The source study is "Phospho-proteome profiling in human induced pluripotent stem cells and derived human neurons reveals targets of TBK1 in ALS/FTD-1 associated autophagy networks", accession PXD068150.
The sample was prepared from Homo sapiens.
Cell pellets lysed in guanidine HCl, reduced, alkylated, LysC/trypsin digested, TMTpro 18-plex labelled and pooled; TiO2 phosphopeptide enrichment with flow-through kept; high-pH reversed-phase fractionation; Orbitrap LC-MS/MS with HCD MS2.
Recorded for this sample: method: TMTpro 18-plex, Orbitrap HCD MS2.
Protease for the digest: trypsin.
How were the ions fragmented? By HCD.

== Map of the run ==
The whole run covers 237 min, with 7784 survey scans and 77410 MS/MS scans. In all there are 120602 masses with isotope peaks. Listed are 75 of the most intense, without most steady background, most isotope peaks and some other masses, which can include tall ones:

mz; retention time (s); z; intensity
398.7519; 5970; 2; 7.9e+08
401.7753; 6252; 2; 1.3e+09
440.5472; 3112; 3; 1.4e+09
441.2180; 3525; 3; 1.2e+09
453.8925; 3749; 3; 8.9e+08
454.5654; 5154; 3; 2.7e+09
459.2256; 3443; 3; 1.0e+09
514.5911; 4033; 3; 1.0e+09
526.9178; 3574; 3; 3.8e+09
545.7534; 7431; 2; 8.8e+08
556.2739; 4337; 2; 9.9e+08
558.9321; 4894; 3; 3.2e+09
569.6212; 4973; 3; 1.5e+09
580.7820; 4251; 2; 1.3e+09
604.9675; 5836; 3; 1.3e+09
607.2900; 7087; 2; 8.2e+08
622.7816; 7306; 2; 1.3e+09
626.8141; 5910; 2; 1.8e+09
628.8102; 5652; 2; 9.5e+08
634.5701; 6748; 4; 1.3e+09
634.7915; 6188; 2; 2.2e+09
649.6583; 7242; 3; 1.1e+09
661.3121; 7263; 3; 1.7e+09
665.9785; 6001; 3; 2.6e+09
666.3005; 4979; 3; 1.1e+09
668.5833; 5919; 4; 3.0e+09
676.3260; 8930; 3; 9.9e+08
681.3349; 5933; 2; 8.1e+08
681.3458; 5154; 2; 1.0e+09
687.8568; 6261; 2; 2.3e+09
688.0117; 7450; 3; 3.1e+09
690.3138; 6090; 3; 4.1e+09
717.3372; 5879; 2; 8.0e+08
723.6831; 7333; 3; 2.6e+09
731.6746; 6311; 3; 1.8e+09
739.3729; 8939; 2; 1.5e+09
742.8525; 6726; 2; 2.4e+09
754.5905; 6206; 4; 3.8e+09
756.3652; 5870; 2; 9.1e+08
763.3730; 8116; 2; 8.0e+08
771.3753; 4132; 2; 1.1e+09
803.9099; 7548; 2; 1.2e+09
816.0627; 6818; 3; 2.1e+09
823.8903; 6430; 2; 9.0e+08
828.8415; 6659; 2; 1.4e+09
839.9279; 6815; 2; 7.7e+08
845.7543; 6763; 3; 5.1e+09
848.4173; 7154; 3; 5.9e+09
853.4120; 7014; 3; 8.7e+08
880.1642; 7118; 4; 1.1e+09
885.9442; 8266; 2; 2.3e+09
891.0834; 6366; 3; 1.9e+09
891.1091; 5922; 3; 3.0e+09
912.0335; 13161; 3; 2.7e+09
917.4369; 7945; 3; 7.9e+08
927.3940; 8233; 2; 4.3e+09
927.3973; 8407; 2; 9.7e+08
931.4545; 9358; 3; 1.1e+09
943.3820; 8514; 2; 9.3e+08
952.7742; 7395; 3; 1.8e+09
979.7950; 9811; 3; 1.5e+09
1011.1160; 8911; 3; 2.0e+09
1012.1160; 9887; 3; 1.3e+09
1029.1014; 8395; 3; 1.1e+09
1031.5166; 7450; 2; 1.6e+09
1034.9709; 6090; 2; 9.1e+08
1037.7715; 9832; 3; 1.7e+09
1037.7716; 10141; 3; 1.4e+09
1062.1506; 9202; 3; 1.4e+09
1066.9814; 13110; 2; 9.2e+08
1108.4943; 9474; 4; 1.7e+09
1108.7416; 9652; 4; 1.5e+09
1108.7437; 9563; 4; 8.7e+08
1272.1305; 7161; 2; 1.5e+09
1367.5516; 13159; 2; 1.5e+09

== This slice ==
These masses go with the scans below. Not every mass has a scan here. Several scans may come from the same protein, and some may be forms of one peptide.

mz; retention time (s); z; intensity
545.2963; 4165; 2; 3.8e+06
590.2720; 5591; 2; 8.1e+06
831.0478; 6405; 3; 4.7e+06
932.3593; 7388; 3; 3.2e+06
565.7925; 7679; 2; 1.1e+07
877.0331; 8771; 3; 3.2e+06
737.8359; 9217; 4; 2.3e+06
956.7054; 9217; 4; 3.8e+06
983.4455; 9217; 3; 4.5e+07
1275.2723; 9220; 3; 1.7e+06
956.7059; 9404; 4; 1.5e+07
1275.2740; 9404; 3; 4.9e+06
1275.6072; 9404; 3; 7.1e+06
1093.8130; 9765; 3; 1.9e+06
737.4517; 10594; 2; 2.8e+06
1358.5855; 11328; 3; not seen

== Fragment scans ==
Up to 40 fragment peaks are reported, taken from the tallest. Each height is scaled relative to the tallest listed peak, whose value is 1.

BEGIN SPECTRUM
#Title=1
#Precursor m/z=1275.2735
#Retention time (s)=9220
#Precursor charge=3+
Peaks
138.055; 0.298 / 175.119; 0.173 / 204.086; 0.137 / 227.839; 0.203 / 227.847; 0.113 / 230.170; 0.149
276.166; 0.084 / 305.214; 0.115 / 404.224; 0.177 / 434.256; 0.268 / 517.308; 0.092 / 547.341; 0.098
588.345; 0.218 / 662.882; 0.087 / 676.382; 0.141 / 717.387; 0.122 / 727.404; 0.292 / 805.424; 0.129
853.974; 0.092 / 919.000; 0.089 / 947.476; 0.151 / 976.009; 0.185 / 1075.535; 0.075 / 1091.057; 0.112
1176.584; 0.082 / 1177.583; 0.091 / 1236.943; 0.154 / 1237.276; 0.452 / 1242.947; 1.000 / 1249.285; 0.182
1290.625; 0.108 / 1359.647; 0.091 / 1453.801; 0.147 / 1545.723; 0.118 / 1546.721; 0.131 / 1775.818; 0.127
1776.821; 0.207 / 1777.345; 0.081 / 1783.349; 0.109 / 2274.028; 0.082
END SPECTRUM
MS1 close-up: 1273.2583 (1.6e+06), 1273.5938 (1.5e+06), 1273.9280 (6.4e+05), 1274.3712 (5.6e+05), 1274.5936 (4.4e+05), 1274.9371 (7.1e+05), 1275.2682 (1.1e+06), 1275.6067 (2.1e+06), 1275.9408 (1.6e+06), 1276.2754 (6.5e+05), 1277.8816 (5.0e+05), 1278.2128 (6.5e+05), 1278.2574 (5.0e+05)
Best hit: [TMTpro]-EIEESK[TMTpro]EPGVEDTEWS[Phospho]NTQTEEAIQTR
Confidence: high
Also possible: none
From: Serine/threonine-protein kinase VRK1 (VRK1, Q99986)
Fragment ions:
m/z 175.119: y1
m/z 276.166: y2
m/z 404.224: y3
m/z 517.308: y4
m/z 588.345: y5
m/z 717.387: y6
m/z 947.476: y8
m/z 1075.535: y9
m/z 1176.584: y10
m/z 1290.625: y11
m/z 434.256: b1
m/z 547.341: b2
m/z 676.382: b3
m/z 805.424: b4
m/z 662.882: b6^2+
m/z 1453.801: b7
m/z 727.404: b7^2+
m/z 853.974: b10^2+
m/z 976.009: b12^2+
m/z 1091.057: b14^2+
m/z 1359.647: y12-H3PO4
m/z 1545.723: y13-H3PO4
m/z 1775.818: y15-H3PO4
m/z 305.214: whole tag
m/z 1177.583: y10 isotope
m/z 1546.721: y13-H3PO4 isotope
m/z 1776.821: y15-H3PO4 isotope

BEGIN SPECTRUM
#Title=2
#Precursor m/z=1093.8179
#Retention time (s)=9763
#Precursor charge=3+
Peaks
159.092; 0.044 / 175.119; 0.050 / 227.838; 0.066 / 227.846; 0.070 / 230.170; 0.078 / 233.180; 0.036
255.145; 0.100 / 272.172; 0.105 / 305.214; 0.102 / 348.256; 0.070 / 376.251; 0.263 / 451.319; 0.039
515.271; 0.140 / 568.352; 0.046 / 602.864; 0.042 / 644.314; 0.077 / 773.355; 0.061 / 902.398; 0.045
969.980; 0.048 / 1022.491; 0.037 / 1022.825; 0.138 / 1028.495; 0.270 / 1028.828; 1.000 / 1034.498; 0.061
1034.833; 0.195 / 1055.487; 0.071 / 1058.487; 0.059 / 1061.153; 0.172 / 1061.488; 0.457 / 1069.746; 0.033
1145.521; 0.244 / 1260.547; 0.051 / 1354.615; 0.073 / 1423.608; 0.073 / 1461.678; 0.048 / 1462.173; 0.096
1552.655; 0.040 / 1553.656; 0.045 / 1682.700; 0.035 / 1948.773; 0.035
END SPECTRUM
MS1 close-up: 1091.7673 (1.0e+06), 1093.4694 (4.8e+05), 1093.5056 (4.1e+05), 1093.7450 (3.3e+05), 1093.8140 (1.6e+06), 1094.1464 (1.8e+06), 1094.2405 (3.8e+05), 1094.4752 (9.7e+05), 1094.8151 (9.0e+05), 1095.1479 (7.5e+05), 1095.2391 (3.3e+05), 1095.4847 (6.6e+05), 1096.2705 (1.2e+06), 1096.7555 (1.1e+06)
Best hit: [TMTpro]-APTK[TMTpro]ES[Phospho]S[Phospho]EEEYDSGVEEEGWPR
Confidence: fairly high
Also possible: none
From: ATP-dependent clpX-like chaperone, mitochondrial (CLPX, O76031)
Fragment ions:
m/z 175.119: y1
m/z 272.172: y2
m/z 515.271: y4
m/z 644.314: y5
m/z 773.355: y6
m/z 902.398: y7
m/z 1058.487: y9
m/z 1145.521: y10
m/z 1260.547: y11
m/z 1423.608: y12
m/z 1552.655: y13
m/z 376.251: b1
m/z 568.352: b5^2+
m/z 255.145: y2-NH3
m/z 602.864: b6-H3PO4^2+
m/z 348.256: a1
m/z 1061.153: precursor-H3PO4^3+
m/z 159.092: imm. W
m/z 305.214: whole tag
m/z 1061.488: precursor-H3PO4^3+ isotope
m/z 1553.656: y13 isotope

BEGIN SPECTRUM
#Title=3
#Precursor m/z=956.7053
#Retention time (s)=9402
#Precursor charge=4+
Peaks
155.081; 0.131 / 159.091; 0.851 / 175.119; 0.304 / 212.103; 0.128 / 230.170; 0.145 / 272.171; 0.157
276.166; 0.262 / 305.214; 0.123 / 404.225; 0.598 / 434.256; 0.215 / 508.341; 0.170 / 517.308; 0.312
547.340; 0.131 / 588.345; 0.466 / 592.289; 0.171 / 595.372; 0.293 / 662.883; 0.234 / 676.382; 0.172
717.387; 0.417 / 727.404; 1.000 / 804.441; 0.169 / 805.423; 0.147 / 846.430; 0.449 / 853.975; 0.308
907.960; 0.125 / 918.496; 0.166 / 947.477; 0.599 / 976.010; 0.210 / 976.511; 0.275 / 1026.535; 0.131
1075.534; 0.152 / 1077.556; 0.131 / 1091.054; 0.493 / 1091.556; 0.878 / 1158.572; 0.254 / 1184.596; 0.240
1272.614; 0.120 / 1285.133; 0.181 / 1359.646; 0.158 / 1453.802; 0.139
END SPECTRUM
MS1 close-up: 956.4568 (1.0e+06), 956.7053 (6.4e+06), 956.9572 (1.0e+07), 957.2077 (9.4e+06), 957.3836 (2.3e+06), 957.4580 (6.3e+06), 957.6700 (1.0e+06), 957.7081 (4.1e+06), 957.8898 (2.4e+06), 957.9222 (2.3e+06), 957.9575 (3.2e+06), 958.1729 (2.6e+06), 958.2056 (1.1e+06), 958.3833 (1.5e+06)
The same neutral mass as scan 1, in a different charge state, but 3 min later. A modification may sit on another residue here, which would move the fragments between the two sites. The peaks in common include that scan's y1, y2, y3, y4, y5, y6, y8 and y9.
Best hit: [TMTpro]-EIEESK[TMTpro]EPGVEDTEWSNT[Phospho]QTEEAIQTR
Confidence: fairly high
Also possible: none
From: Serine/threonine-protein kinase VRK1 (VRK1, Q99986)
Fragment ions:
m/z 175.119: y1
m/z 276.166: y2
m/z 404.225: y3
m/z 517.308: y4
m/z 588.345: y5
m/z 717.387: y6
m/z 846.430: y7
m/z 947.477: y8
m/z 1075.534: y9
m/z 434.256: b1
m/z 547.340: b2
m/z 676.382: b3
m/z 805.423: b4
m/z 662.883: b6^2+
m/z 1453.802: b7
m/z 727.404: b7^2+
m/z 804.441: b9^2+
m/z 853.975: b10^2+
m/z 918.496: b11^2+
m/z 976.010: b12^2+
m/z 1026.535: b13^2+
m/z 1091.054: b14^2+
m/z 1158.572: y10-H3PO4
m/z 1272.614: y11-H3PO4
m/z 1359.646: y12-H3PO4
m/z 155.081: internal PG
m/z 159.091: imm. W
m/z 305.214: whole tag
m/z 976.511: b12^2+ isotope
m/z 1091.556: b14^2+ isotope

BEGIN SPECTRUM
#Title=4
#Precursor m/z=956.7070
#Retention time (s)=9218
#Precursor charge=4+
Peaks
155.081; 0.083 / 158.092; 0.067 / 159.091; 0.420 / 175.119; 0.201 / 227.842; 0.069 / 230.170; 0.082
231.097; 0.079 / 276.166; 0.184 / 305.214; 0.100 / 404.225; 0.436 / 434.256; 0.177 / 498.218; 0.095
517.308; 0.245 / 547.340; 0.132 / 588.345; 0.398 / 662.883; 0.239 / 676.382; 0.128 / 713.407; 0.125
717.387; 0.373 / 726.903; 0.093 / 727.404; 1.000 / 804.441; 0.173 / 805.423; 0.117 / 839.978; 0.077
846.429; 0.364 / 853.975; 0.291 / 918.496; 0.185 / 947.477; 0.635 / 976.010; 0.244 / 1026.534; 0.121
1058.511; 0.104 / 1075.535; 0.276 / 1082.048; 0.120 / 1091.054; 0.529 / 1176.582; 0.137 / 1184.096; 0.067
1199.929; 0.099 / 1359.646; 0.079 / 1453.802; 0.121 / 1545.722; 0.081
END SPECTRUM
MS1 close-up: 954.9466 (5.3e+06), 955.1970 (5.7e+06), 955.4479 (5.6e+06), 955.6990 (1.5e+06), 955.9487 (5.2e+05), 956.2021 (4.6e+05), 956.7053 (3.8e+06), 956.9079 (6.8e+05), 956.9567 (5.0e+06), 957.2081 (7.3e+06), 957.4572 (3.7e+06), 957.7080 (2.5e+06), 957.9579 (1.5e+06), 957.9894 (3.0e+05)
Same neutral mass as scan 1, at another charge and at about the same time. Shared peaks include scan 1's y2, y3, y4, y5, y6, y8, y9 and y10.
Best hit: [TMTpro]-EIEESK[TMTpro]EPGVEDTEWS[Phospho]NTQTEEAIQTR
Confidence: fairly high
Also possible: none
From: Serine/threonine-protein kinase VRK1 (VRK1, Q99986)
Fragment ions:
m/z 175.119: y1
m/z 276.166: y2
m/z 404.225: y3
m/z 517.308: y4
m/z 588.345: y5
m/z 717.387: y6
m/z 846.429: y7
m/z 947.477: y8
m/z 1075.535: y9
m/z 1176.582: y10
m/z 434.256: b1
m/z 547.340: b2
m/z 676.382: b3
m/z 805.423: b4
m/z 662.883: b6^2+
m/z 1453.802: b7
m/z 727.404: b7^2+
m/z 804.441: b9^2+
m/z 853.975: b10^2+
m/z 918.496: b11^2+
m/z 976.010: b12^2+
m/z 1026.534: b13^2+
m/z 1091.054: b14^2+
m/z 1184.096: b15^2+
m/z 158.092: y1-NH3
m/z 1058.511: y9-NH3
m/z 1359.646: y12-H3PO4
m/z 1545.722: y13-H3PO4
m/z 1082.048: b14-H2O^2+
m/z 155.081: internal PG
m/z 231.097: internal TE
m/z 498.218: internal PGVED
m/z 159.091: imm. W
m/z 305.214: whole tag

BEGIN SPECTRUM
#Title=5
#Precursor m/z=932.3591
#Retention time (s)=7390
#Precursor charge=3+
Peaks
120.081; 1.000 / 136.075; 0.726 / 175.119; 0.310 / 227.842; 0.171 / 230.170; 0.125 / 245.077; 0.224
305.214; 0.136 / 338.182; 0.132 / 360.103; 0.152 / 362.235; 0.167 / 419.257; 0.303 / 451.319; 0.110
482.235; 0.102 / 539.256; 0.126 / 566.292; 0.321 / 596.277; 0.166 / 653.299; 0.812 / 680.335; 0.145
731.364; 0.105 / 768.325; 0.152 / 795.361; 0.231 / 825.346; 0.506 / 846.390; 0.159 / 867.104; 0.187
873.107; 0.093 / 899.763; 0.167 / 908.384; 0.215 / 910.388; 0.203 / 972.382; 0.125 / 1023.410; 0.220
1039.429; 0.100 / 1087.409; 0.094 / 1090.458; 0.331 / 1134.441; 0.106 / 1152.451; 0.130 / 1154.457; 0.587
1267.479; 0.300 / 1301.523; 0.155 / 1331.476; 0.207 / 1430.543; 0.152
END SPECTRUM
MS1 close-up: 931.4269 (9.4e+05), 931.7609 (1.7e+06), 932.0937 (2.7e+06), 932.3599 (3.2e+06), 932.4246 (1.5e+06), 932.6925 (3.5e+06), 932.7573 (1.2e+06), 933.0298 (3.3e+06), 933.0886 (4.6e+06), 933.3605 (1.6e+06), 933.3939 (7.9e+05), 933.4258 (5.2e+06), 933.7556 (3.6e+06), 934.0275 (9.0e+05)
Best hit: [TMTpro]-GGM[Oxidation]NDDEDFYDEDM[Oxidation]GDGGGGSYR
Confidence: high
Also possible: none
From: Zinc finger CCCH domain-containing protein 4 (ZC3H4, Q9UPT8)
Fragment ions:
m/z 175.119: y1
m/z 338.182: y2
m/z 482.235: y4
m/z 539.256: y5
m/z 596.277: y6
m/z 653.299: y7
m/z 768.325: y8
m/z 825.346: y9
m/z 972.382: y10
m/z 1087.409: y11
m/z 1331.476: y13
m/z 362.235: b1
m/z 419.257: b2
m/z 566.292: b3
m/z 680.335: b4
m/z 795.361: b5
m/z 910.388: b6
m/z 1039.429: b7
m/z 1154.457: b8
m/z 1301.523: b9
m/z 908.384: y10-CH4SO
m/z 1023.410: y11-CH4SO
m/z 1152.451: y12-CH4SO
m/z 1267.479: y13-CH4SO
m/z 1430.543: y14-CH4SO
m/z 731.364: b5-CH4SO
m/z 846.390: b6-CH4SO
m/z 1090.458: b8-CH4SO
m/z 245.077: internal DE
m/z 360.103: internal DDE
m/z 120.081: imm. F
m/z 136.075: imm. Y
m/z 305.214: whole tag

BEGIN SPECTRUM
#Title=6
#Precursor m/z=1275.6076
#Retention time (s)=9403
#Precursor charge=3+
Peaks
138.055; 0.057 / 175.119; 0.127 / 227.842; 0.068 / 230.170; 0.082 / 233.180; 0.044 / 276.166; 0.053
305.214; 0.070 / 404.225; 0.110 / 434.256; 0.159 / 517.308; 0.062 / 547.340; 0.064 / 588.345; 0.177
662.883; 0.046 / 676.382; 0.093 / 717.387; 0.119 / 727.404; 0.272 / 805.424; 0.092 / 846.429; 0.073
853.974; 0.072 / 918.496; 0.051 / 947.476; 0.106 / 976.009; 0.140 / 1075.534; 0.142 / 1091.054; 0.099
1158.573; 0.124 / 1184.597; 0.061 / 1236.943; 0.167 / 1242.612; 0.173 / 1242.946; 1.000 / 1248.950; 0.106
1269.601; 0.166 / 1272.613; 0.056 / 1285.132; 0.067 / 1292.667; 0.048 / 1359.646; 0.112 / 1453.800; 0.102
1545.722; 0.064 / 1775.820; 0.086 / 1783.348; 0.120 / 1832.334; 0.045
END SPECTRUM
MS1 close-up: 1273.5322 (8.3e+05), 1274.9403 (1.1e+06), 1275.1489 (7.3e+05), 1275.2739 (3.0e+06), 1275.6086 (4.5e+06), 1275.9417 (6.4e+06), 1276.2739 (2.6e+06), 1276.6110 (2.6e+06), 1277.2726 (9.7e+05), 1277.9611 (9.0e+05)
Best hit: [TMTpro]-EIEESK[TMTpro]EPGVEDTEWSNT[Phospho]QTEEAIQTR isolated at M+1
Confidence: fairly high
Also possible: none
From: Serine/threonine-protein kinase VRK1 (VRK1, Q99986)
Fragment ions:
m/z 175.119: y1
m/z 276.166: y2
m/z 404.225: y3
m/z 517.308: y4
m/z 588.345: y5
m/z 717.387: y6
m/z 846.429: y7
m/z 947.476: y8
m/z 1075.534: y9
m/z 434.256: b1
m/z 547.340: b2
m/z 676.382: b3
m/z 805.424: b4
m/z 662.883: b6^2+
m/z 1453.800: b7
m/z 727.404: b7^2+
m/z 853.974: b10^2+
m/z 918.496: b11^2+
m/z 976.009: b12^2+
m/z 1091.054: b14^2+
m/z 1158.573: y10-H3PO4
m/z 1272.613: y11-H3PO4
m/z 1359.646: y12-H3PO4
m/z 1545.722: y13-H3PO4
m/z 1775.820: y15-H3PO4
m/z 1242.612: precursor-H3PO4^3+
m/z 1269.601: precursor-NH3^3+
m/z 305.214: whole tag
m/z 1242.946: precursor-H3PO4^3+ isotope

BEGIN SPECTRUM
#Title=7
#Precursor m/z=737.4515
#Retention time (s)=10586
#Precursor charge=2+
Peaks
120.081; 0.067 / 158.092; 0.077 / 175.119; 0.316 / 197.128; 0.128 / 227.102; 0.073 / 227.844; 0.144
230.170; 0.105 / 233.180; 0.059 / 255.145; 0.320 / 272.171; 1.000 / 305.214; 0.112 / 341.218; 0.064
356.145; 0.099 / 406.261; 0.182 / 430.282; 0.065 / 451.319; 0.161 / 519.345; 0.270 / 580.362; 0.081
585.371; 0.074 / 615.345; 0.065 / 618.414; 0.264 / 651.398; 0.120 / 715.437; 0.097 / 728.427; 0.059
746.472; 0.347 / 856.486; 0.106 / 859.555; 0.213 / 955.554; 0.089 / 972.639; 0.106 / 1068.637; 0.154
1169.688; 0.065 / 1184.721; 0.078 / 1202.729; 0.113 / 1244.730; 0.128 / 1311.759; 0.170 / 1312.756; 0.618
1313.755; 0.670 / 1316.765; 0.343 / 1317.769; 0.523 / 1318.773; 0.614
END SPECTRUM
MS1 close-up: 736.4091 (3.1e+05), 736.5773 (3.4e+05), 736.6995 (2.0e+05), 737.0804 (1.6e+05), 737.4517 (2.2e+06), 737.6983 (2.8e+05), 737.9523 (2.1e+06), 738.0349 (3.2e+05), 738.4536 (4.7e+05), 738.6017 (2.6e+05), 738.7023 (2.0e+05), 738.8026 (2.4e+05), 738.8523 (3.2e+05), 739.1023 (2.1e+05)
Best hit: [TMTpro]-TLVQILTEPR
Confidence: high
Also possible: none
From: ATP-dependent clpX-like chaperone, mitochondrial (CLPX, O76031)
Fragment ions:
m/z 175.119: y1
m/z 272.171: y2
m/z 615.345: y5
m/z 728.427: y6
m/z 856.486: y7
m/z 955.554: y8
m/z 1068.637: y9
m/z 406.261: b1
m/z 519.345: b2
m/z 618.414: b3
m/z 746.472: b4
m/z 859.555: b5
m/z 972.639: b6
m/z 1202.729: b8
m/z 158.092: y1-NH3
m/z 255.145: y2-NH3
m/z 1184.721: b8-H2O
m/z 227.102: internal EP
m/z 341.218: internal LVQ
m/z 305.214: whole tag

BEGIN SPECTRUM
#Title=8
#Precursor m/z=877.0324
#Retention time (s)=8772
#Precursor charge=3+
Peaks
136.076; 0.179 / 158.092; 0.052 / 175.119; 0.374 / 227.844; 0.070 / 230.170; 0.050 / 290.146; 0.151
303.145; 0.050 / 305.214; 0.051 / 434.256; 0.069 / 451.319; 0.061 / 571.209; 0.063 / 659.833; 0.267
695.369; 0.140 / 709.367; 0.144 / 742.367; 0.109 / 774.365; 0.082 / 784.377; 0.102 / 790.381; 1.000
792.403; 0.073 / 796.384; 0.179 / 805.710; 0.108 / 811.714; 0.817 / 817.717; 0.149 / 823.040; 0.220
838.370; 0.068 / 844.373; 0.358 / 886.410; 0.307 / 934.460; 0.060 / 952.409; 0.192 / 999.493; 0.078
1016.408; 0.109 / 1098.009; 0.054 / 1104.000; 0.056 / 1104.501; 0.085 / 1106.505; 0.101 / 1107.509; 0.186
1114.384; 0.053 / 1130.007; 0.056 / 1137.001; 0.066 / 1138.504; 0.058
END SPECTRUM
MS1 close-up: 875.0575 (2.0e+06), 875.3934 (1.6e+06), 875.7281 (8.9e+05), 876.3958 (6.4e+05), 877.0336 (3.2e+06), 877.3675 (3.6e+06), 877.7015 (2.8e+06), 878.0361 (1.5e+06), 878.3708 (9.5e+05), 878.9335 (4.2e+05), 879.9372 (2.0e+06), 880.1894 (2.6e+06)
Best hit: [TMTpro]-ESSYDIYRVPS[Phospho]SQS[Phospho]M[Oxidation]EDR
Confidence: low
Also possible: [TMTpro]-ESSYDIYRVPS[Phospho]S[Phospho]QSM[Oxidation]EDR (very low); [TMTpro]-ESSYDIYRVPSS[Phospho]QS[Phospho]M[Oxidation]EDR (very low)
From: Tight junction protein ZO-3 (TJP3, O95049)
Fragment ions under the best match:
m/z 175.119: y1
m/z 290.146: y2
m/z 434.256: b1
m/z 886.410: b5
m/z 999.493: b6
m/z 659.833: b8^2+
m/z 709.367: b9^2+
m/z 158.092: y1-NH3
m/z 1114.384: y9-H3PO4
m/z 792.403: b11-H3PO4^2+
m/z 844.373: precursor-H3PO4^3+
m/z 136.076: imm. Y
m/z 305.214: whole tag

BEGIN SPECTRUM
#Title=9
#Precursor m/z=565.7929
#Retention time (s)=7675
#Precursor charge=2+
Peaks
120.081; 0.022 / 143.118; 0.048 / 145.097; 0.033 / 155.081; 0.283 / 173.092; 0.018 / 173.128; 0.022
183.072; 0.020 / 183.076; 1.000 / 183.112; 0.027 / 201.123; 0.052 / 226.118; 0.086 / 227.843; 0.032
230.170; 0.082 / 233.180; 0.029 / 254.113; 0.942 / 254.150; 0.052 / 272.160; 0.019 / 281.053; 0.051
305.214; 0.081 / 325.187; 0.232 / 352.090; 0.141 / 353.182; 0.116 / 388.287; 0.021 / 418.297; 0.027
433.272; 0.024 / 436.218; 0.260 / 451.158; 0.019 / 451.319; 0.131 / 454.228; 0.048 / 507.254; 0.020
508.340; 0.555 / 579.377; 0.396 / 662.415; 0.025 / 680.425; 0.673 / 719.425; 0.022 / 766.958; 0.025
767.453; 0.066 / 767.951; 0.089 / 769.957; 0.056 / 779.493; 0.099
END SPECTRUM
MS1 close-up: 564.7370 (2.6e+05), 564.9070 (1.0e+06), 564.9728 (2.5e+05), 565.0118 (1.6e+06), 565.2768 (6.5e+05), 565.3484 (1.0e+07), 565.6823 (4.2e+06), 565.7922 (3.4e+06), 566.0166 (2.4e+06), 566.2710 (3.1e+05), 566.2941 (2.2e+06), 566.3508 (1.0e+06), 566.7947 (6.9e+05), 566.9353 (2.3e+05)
Best hit: [Acetyl]-S[Phospho]AAVTAGK[TMTpro]
Confidence: high
Also possible: none
From: Serine/threonine-protein kinase PLK1 (PLK1, P53350)
Fragment ions:
m/z 451.319: y1
m/z 508.340: y2
m/z 579.377: y3
m/z 680.425: y4
m/z 779.493: y5
m/z 281.053: b2
m/z 352.090: b3
m/z 451.158: b4
m/z 662.415: y4-H2O
m/z 183.076: b2-H3PO4
m/z 254.113: b3-H3PO4
m/z 353.182: b4-H3PO4
m/z 454.228: b5-H3PO4
m/z 145.097: internal TA-CO
m/z 155.081: internal TA-H2O
m/z 173.092: internal TA
m/z 173.128: internal VT-CO
m/z 183.112: internal VT-H2O
m/z 201.123: internal VT
m/z 254.150: internal AVT-H2O
m/z 272.160: internal AVT
m/z 305.214: whole tag

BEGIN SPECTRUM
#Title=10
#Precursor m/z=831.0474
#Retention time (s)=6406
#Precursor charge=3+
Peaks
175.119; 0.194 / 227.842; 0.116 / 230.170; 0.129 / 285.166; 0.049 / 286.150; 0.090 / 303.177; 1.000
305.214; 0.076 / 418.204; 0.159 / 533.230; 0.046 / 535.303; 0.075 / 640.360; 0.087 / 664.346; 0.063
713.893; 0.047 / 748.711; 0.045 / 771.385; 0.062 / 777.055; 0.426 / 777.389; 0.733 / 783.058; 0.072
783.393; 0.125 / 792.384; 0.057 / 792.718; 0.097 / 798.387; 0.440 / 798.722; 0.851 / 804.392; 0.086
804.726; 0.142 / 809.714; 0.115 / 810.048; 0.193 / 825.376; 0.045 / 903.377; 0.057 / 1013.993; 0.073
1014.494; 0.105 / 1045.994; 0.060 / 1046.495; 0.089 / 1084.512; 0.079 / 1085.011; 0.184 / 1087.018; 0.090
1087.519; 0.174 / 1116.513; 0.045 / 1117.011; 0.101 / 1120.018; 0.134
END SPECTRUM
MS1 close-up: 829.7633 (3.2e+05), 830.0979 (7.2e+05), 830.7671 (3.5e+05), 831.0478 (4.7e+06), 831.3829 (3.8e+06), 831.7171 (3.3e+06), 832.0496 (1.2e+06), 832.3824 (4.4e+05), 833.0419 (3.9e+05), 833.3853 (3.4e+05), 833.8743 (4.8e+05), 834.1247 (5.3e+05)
Best hit: [TMTpro]-TEENK[TMTpro]S[Phospho]FSAM[Oxidation]EDDQR
Confidence: fairly high
Also possible: none
From: Serine protease FAM111B (FAM111B, Q6SJ93)
Fragment ions:
m/z 175.119: y1
m/z 303.177: y2
m/z 418.204: y3
m/z 533.230: y4
m/z 535.303: b2
m/z 664.346: b3
m/z 285.166: y2-H2O
m/z 286.150: y2-NH3
m/z 903.377: y8-CH4SO
m/z 640.360: b6-H3PO4^2+
m/z 713.893: b7-H3PO4^2+
m/z 1045.994: b13-H3PO4^2+
m/z 798.387: precursor-H3PO4^3+
m/z 809.714: precursor-CH4SO^3+
m/z 825.376: precursor-NH3^3+
m/z 305.214: whole tag
m/z 798.722: precursor-H3PO4^3+ isotope
m/z 810.048: precursor-CH4SO^3+ isotope
m/z 1046.495: b13-H3PO4^2+ isotope

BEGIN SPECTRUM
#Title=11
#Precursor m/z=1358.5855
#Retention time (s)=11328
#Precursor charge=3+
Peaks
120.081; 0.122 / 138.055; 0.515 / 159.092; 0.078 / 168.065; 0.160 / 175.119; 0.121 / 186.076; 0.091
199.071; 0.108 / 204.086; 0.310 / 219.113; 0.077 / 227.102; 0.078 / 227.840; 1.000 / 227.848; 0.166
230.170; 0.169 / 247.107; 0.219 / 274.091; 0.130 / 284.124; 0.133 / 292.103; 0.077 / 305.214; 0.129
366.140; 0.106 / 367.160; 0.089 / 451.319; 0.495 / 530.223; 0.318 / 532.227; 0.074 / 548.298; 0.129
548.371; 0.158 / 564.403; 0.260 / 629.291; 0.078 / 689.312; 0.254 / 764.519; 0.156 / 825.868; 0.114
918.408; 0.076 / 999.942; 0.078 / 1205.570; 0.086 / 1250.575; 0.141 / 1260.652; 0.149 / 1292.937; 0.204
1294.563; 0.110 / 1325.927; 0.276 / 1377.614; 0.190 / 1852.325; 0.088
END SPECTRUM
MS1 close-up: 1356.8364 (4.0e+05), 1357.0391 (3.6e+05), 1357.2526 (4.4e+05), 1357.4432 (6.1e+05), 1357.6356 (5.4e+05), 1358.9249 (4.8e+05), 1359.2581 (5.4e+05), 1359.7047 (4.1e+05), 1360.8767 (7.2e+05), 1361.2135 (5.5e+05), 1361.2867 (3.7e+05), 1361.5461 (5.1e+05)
Best hit: [TMTpro]-QDRENEEGDTGNWYSSDEDEGGS[Phospho]SVT[Phospho]SILK[TMTpro] isolated at M+1
Confidence: very low
Also possible: [TMTpro]-QDRENEEGDTGNWYSSDEDEGGSS[Phospho]VT[Phospho]SILK[TMTpro] isolated at M+1 (very low); [TMTpro]-QDRENEEGDTGNWYSSDEDEGGS[Phospho]S[Phospho]VTSILK[TMTpro] isolated at M+1 (very low); [TMTpro]-QDRENEEGDTGNWYSS[Phospho]DEDEGGSSVT[Phospho]SILK[TMTpro] isolated at M+1 (very low)
From: Zinc finger CCCH domain-containing protein 4 (ZC3H4, Q9UPT8), if the peptide is right
Fragment ions under the best match:
m/z 451.319: y1
m/z 564.403: y2
m/z 764.519: y4
m/z 548.298: b2
m/z 1205.570: b7
m/z 1377.614: b9
m/z 689.312: b9^2+
m/z 918.408: b13^2+
m/z 999.942: b14^2+
m/z 159.092: imm. W
m/z 305.214: whole tag

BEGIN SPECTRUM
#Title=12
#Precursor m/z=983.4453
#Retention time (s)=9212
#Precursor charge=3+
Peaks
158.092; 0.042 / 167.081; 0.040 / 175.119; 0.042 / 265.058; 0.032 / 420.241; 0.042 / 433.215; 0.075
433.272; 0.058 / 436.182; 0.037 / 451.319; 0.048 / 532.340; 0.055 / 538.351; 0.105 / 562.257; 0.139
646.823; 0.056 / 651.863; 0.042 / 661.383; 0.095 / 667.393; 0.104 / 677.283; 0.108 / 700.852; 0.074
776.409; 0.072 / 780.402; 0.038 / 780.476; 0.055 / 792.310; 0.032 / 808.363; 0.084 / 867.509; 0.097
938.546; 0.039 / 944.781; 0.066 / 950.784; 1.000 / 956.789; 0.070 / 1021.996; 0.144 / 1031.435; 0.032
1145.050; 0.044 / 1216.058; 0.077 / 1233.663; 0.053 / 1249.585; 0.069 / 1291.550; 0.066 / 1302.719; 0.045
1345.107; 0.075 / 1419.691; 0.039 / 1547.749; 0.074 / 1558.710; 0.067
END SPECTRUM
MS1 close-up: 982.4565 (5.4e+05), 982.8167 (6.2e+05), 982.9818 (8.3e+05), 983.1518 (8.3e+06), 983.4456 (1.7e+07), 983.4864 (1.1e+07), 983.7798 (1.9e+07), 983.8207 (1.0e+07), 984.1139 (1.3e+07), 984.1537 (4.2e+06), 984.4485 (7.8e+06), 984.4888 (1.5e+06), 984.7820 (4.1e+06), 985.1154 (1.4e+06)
Best hit: [TMTpro]-DSEGDSLGARPGLPYGLS[Phospho]DDESGGGR
Confidence: fairly high
Also possible: none
From: Zinc finger protein 513 (ZNF513, Q8N8E2)
Fragment ions:
m/z 175.119: y1
m/z 433.215: y5
m/z 562.257: y6
m/z 677.283: y7
m/z 792.310: y8
m/z 420.241: b1
m/z 808.363: b5
m/z 646.823: b10^2+
m/z 780.402: b13^2+
m/z 158.092: y1-NH3
m/z 1031.435: y11-H3PO4
m/z 1291.550: y13-H3PO4
m/z 1558.710: y16-H3PO4
m/z 1021.996: y21-H3PO4^2+
m/z 1216.058: y25-H3PO4^2+
m/z 1145.050: b20-H3PO4^2+
m/z 950.784: precursor-H3PO4^3+

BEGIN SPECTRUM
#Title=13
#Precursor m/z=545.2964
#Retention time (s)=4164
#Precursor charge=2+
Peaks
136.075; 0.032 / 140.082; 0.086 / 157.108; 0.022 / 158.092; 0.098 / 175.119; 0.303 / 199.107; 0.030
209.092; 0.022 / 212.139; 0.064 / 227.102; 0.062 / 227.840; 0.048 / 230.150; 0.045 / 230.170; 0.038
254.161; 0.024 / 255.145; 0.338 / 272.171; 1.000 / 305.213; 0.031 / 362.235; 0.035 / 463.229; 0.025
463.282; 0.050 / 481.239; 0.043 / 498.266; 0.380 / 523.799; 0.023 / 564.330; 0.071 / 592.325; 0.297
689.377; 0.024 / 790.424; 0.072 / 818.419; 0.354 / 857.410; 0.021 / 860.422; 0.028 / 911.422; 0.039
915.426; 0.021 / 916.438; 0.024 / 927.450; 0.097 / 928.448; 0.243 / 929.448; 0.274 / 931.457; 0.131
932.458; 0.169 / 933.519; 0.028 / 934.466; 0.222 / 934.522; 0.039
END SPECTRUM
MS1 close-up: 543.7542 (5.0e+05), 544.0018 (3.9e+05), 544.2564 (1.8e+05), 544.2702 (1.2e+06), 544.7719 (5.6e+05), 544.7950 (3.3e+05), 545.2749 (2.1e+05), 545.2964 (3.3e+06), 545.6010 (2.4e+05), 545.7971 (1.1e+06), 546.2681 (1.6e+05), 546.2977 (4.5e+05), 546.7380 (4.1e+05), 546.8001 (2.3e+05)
Best hit: [TMTpro]-GTEPEPR
Confidence: high
Also possible: none
From: 3-mercaptopyruvate sulfurtransferase (MPST, P25325)
Fragment ions:
m/z 175.119: y1
m/z 272.171: y2
m/z 498.266: y4
m/z 362.235: b1
m/z 463.282: b2
m/z 592.325: b3
m/z 689.377: b4
m/z 818.419: b5
m/z 157.108: y1-H2O
m/z 158.092: y1-NH3
m/z 254.161: y2-H2O
m/z 255.145: y2-NH3
m/z 481.239: y4-NH3
m/z 564.330: a3
m/z 790.424: a5
m/z 199.107: internal EP-CO
m/z 209.092: internal EP-H2O
m/z 227.102: internal EP
m/z 305.213: whole tag

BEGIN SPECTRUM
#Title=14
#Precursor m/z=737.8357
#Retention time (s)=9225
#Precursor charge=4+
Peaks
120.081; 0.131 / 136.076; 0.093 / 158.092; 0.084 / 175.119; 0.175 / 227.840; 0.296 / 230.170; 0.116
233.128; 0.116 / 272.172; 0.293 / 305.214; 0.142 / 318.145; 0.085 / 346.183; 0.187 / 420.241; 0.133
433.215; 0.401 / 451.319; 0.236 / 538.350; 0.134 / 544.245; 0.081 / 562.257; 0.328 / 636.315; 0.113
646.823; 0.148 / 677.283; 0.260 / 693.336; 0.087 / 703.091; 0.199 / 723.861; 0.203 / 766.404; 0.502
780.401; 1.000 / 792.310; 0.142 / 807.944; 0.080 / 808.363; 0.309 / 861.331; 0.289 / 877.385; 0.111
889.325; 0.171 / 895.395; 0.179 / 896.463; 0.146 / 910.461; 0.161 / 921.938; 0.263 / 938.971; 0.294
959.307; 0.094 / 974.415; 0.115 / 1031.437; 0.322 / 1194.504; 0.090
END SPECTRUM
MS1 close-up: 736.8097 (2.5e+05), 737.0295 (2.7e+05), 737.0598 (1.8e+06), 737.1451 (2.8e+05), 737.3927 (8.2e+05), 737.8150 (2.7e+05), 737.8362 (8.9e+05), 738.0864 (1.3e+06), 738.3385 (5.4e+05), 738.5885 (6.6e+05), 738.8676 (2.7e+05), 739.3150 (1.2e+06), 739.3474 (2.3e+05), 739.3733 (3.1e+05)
Same neutral mass as scan 12, in a different charge state and at about the same time. Recurring here: scan 12's b5, b10^2+, b13^2+, y1, y5, y6, y7 and y8.
Best hit: [TMTpro]-DSEGDSLGARPGLPYGLS[Phospho]DDESGGGR
Confidence: high
Also possible: none
From: Zinc finger protein 513 (ZNF513, Q8N8E2)
Fragment ions:
m/z 175.119: y1
m/z 346.183: y4
m/z 433.215: y5
m/z 562.257: y6
m/z 677.283: y7
m/z 792.310: y8
m/z 959.307: y9
m/z 420.241: b1
m/z 636.315: b3
m/z 693.336: b4
m/z 808.363: b5
m/z 895.395: b6
m/z 646.823: b10^2+
m/z 723.861: b12^2+
m/z 780.401: b13^2+
m/z 910.461: b15^2+
m/z 938.971: b16^2+
m/z 158.092: y1-NH3
m/z 544.245: y6-H2O
m/z 861.331: y9-H3PO4
m/z 974.415: y10-H3PO4
m/z 1031.437: y11-H3PO4
m/z 1194.504: y12-H3PO4
m/z 921.938: y19-H3PO4^2+
m/z 877.385: b6-H2O
m/z 318.145: internal PYG
m/z 136.076: imm. Y
m/z 305.214: whole tag

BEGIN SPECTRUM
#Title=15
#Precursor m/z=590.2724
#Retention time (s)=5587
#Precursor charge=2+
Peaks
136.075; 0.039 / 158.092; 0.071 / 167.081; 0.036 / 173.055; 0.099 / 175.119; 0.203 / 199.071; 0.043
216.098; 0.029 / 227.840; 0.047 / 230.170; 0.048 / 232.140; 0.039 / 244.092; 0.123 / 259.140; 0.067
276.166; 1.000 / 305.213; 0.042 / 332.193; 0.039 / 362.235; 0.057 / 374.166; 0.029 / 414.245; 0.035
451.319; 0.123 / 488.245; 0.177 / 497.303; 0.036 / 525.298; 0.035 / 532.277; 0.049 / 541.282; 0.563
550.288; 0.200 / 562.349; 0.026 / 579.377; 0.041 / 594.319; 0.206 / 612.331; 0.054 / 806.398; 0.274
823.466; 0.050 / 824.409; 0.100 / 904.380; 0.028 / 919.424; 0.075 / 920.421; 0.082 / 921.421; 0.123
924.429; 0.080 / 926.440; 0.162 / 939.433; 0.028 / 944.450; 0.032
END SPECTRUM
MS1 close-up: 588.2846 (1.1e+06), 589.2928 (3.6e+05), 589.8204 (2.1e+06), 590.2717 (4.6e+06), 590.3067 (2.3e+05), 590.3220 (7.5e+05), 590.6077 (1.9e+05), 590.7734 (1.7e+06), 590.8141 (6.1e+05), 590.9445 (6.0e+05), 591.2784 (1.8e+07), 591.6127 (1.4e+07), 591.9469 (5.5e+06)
Best hit: [TMTpro]-GYS[Phospho]PDTR
Confidence: high
Also possible: none
From: Tight junction protein ZO-3 (TJP3, O95049)
Fragment ions:
m/z 175.119: y1
m/z 276.166: y2
m/z 488.245: y4
m/z 362.235: b1
m/z 525.298: b2
m/z 904.380: b5
m/z 158.092: y1-NH3
m/z 259.140: y2-NH3
m/z 374.166: y3-NH3
m/z 594.319: b3-H3PO4
m/z 806.398: b5-H3PO4
m/z 497.303: a2
m/z 541.282: precursor-H3PO4^2+
m/z 136.075: imm. Y
m/z 305.213: whole tag

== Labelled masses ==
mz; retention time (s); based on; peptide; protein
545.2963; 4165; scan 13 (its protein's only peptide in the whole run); [TMTpro]-GTEPEPR; MPST (rests on one peptide)
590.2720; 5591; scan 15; [TMTpro]-GYS[Phospho]PDTR; TJP3
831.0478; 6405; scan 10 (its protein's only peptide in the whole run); [TMTpro]-TEENK[TMTpro]S[Phospho]FSAM[Oxidation]EDDQR; FAM111B (rests on one peptide)
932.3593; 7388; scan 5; [TMTpro]-GGM[Oxidation]NDDEDFYDEDM[Oxidation]GDGGGGSYR; ZC3H4
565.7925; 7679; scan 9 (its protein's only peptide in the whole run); [Acetyl]-S[Phospho]AAVTAGK[TMTpro]; PLK1 (rests on one peptide)
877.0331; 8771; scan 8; [TMTpro]-ESSYDIYRVPS[Phospho]SQS[Phospho]M[Oxidation]EDR (site uncertain); TJP3
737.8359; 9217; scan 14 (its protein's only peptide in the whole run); [TMTpro]-DSEGDSLGARPGLPYGLS[Phospho]DDESGGGR; ZNF513 (rests on one peptide)
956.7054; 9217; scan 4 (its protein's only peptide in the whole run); [TMTpro]-EIEESK[TMTpro]EPGVEDTEWS[Phospho]NTQTEEAIQTR; VRK1 (rests on one peptide)
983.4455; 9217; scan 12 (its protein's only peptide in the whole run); [TMTpro]-DSEGDSLGARPGLPYGLS[Phospho]DDESGGGR; ZNF513 (rests on one peptide)
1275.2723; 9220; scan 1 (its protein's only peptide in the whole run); [TMTpro]-EIEESK[TMTpro]EPGVEDTEWS[Phospho]NTQTEEAIQTR; VRK1 (rests on one peptide)
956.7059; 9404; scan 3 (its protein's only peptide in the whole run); [TMTpro]-EIEESK[TMTpro]EPGVEDTEWSNT[Phospho]QTEEAIQTR; VRK1 (rests on one peptide)
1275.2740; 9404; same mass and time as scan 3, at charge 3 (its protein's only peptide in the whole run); [TMTpro]-EIEESK[TMTpro]EPGVEDTEWSNT[Phospho]QTEEAIQTR; VRK1 (rests on one peptide)
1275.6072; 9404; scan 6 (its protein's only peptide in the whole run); [TMTpro]-EIEESK[TMTpro]EPGVEDTEWSNT[Phospho]QTEEAIQTR isolated at M+1; VRK1 (rests on one peptide)
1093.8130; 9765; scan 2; [TMTpro]-APTK[TMTpro]ES[Phospho]S[Phospho]EEEYDSGVEEEGWPR; CLPX
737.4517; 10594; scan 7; [TMTpro]-TLVQILTEPR; CLPX
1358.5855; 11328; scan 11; [TMTpro]-QDRENEEGDTGNWYSSDEDEGGS[Phospho]SVT[Phospho]SILK[TMTpro] isolated at M+1 (only a guess); ZC3H4, if the peptide is right

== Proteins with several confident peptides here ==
- Scans 2 and 7: 2 peptides of ATP-dependent clpX-like chaperone, mitochondrial (CLPX, O76031). These scans cover residues 513-522 and 605-626 of its 633 residues.
- Scans 8 and 15: 2 peptides of Tight junction protein ZO-3 (TJP3, O95049). These scans cover residues 358-382 of its 919 residues.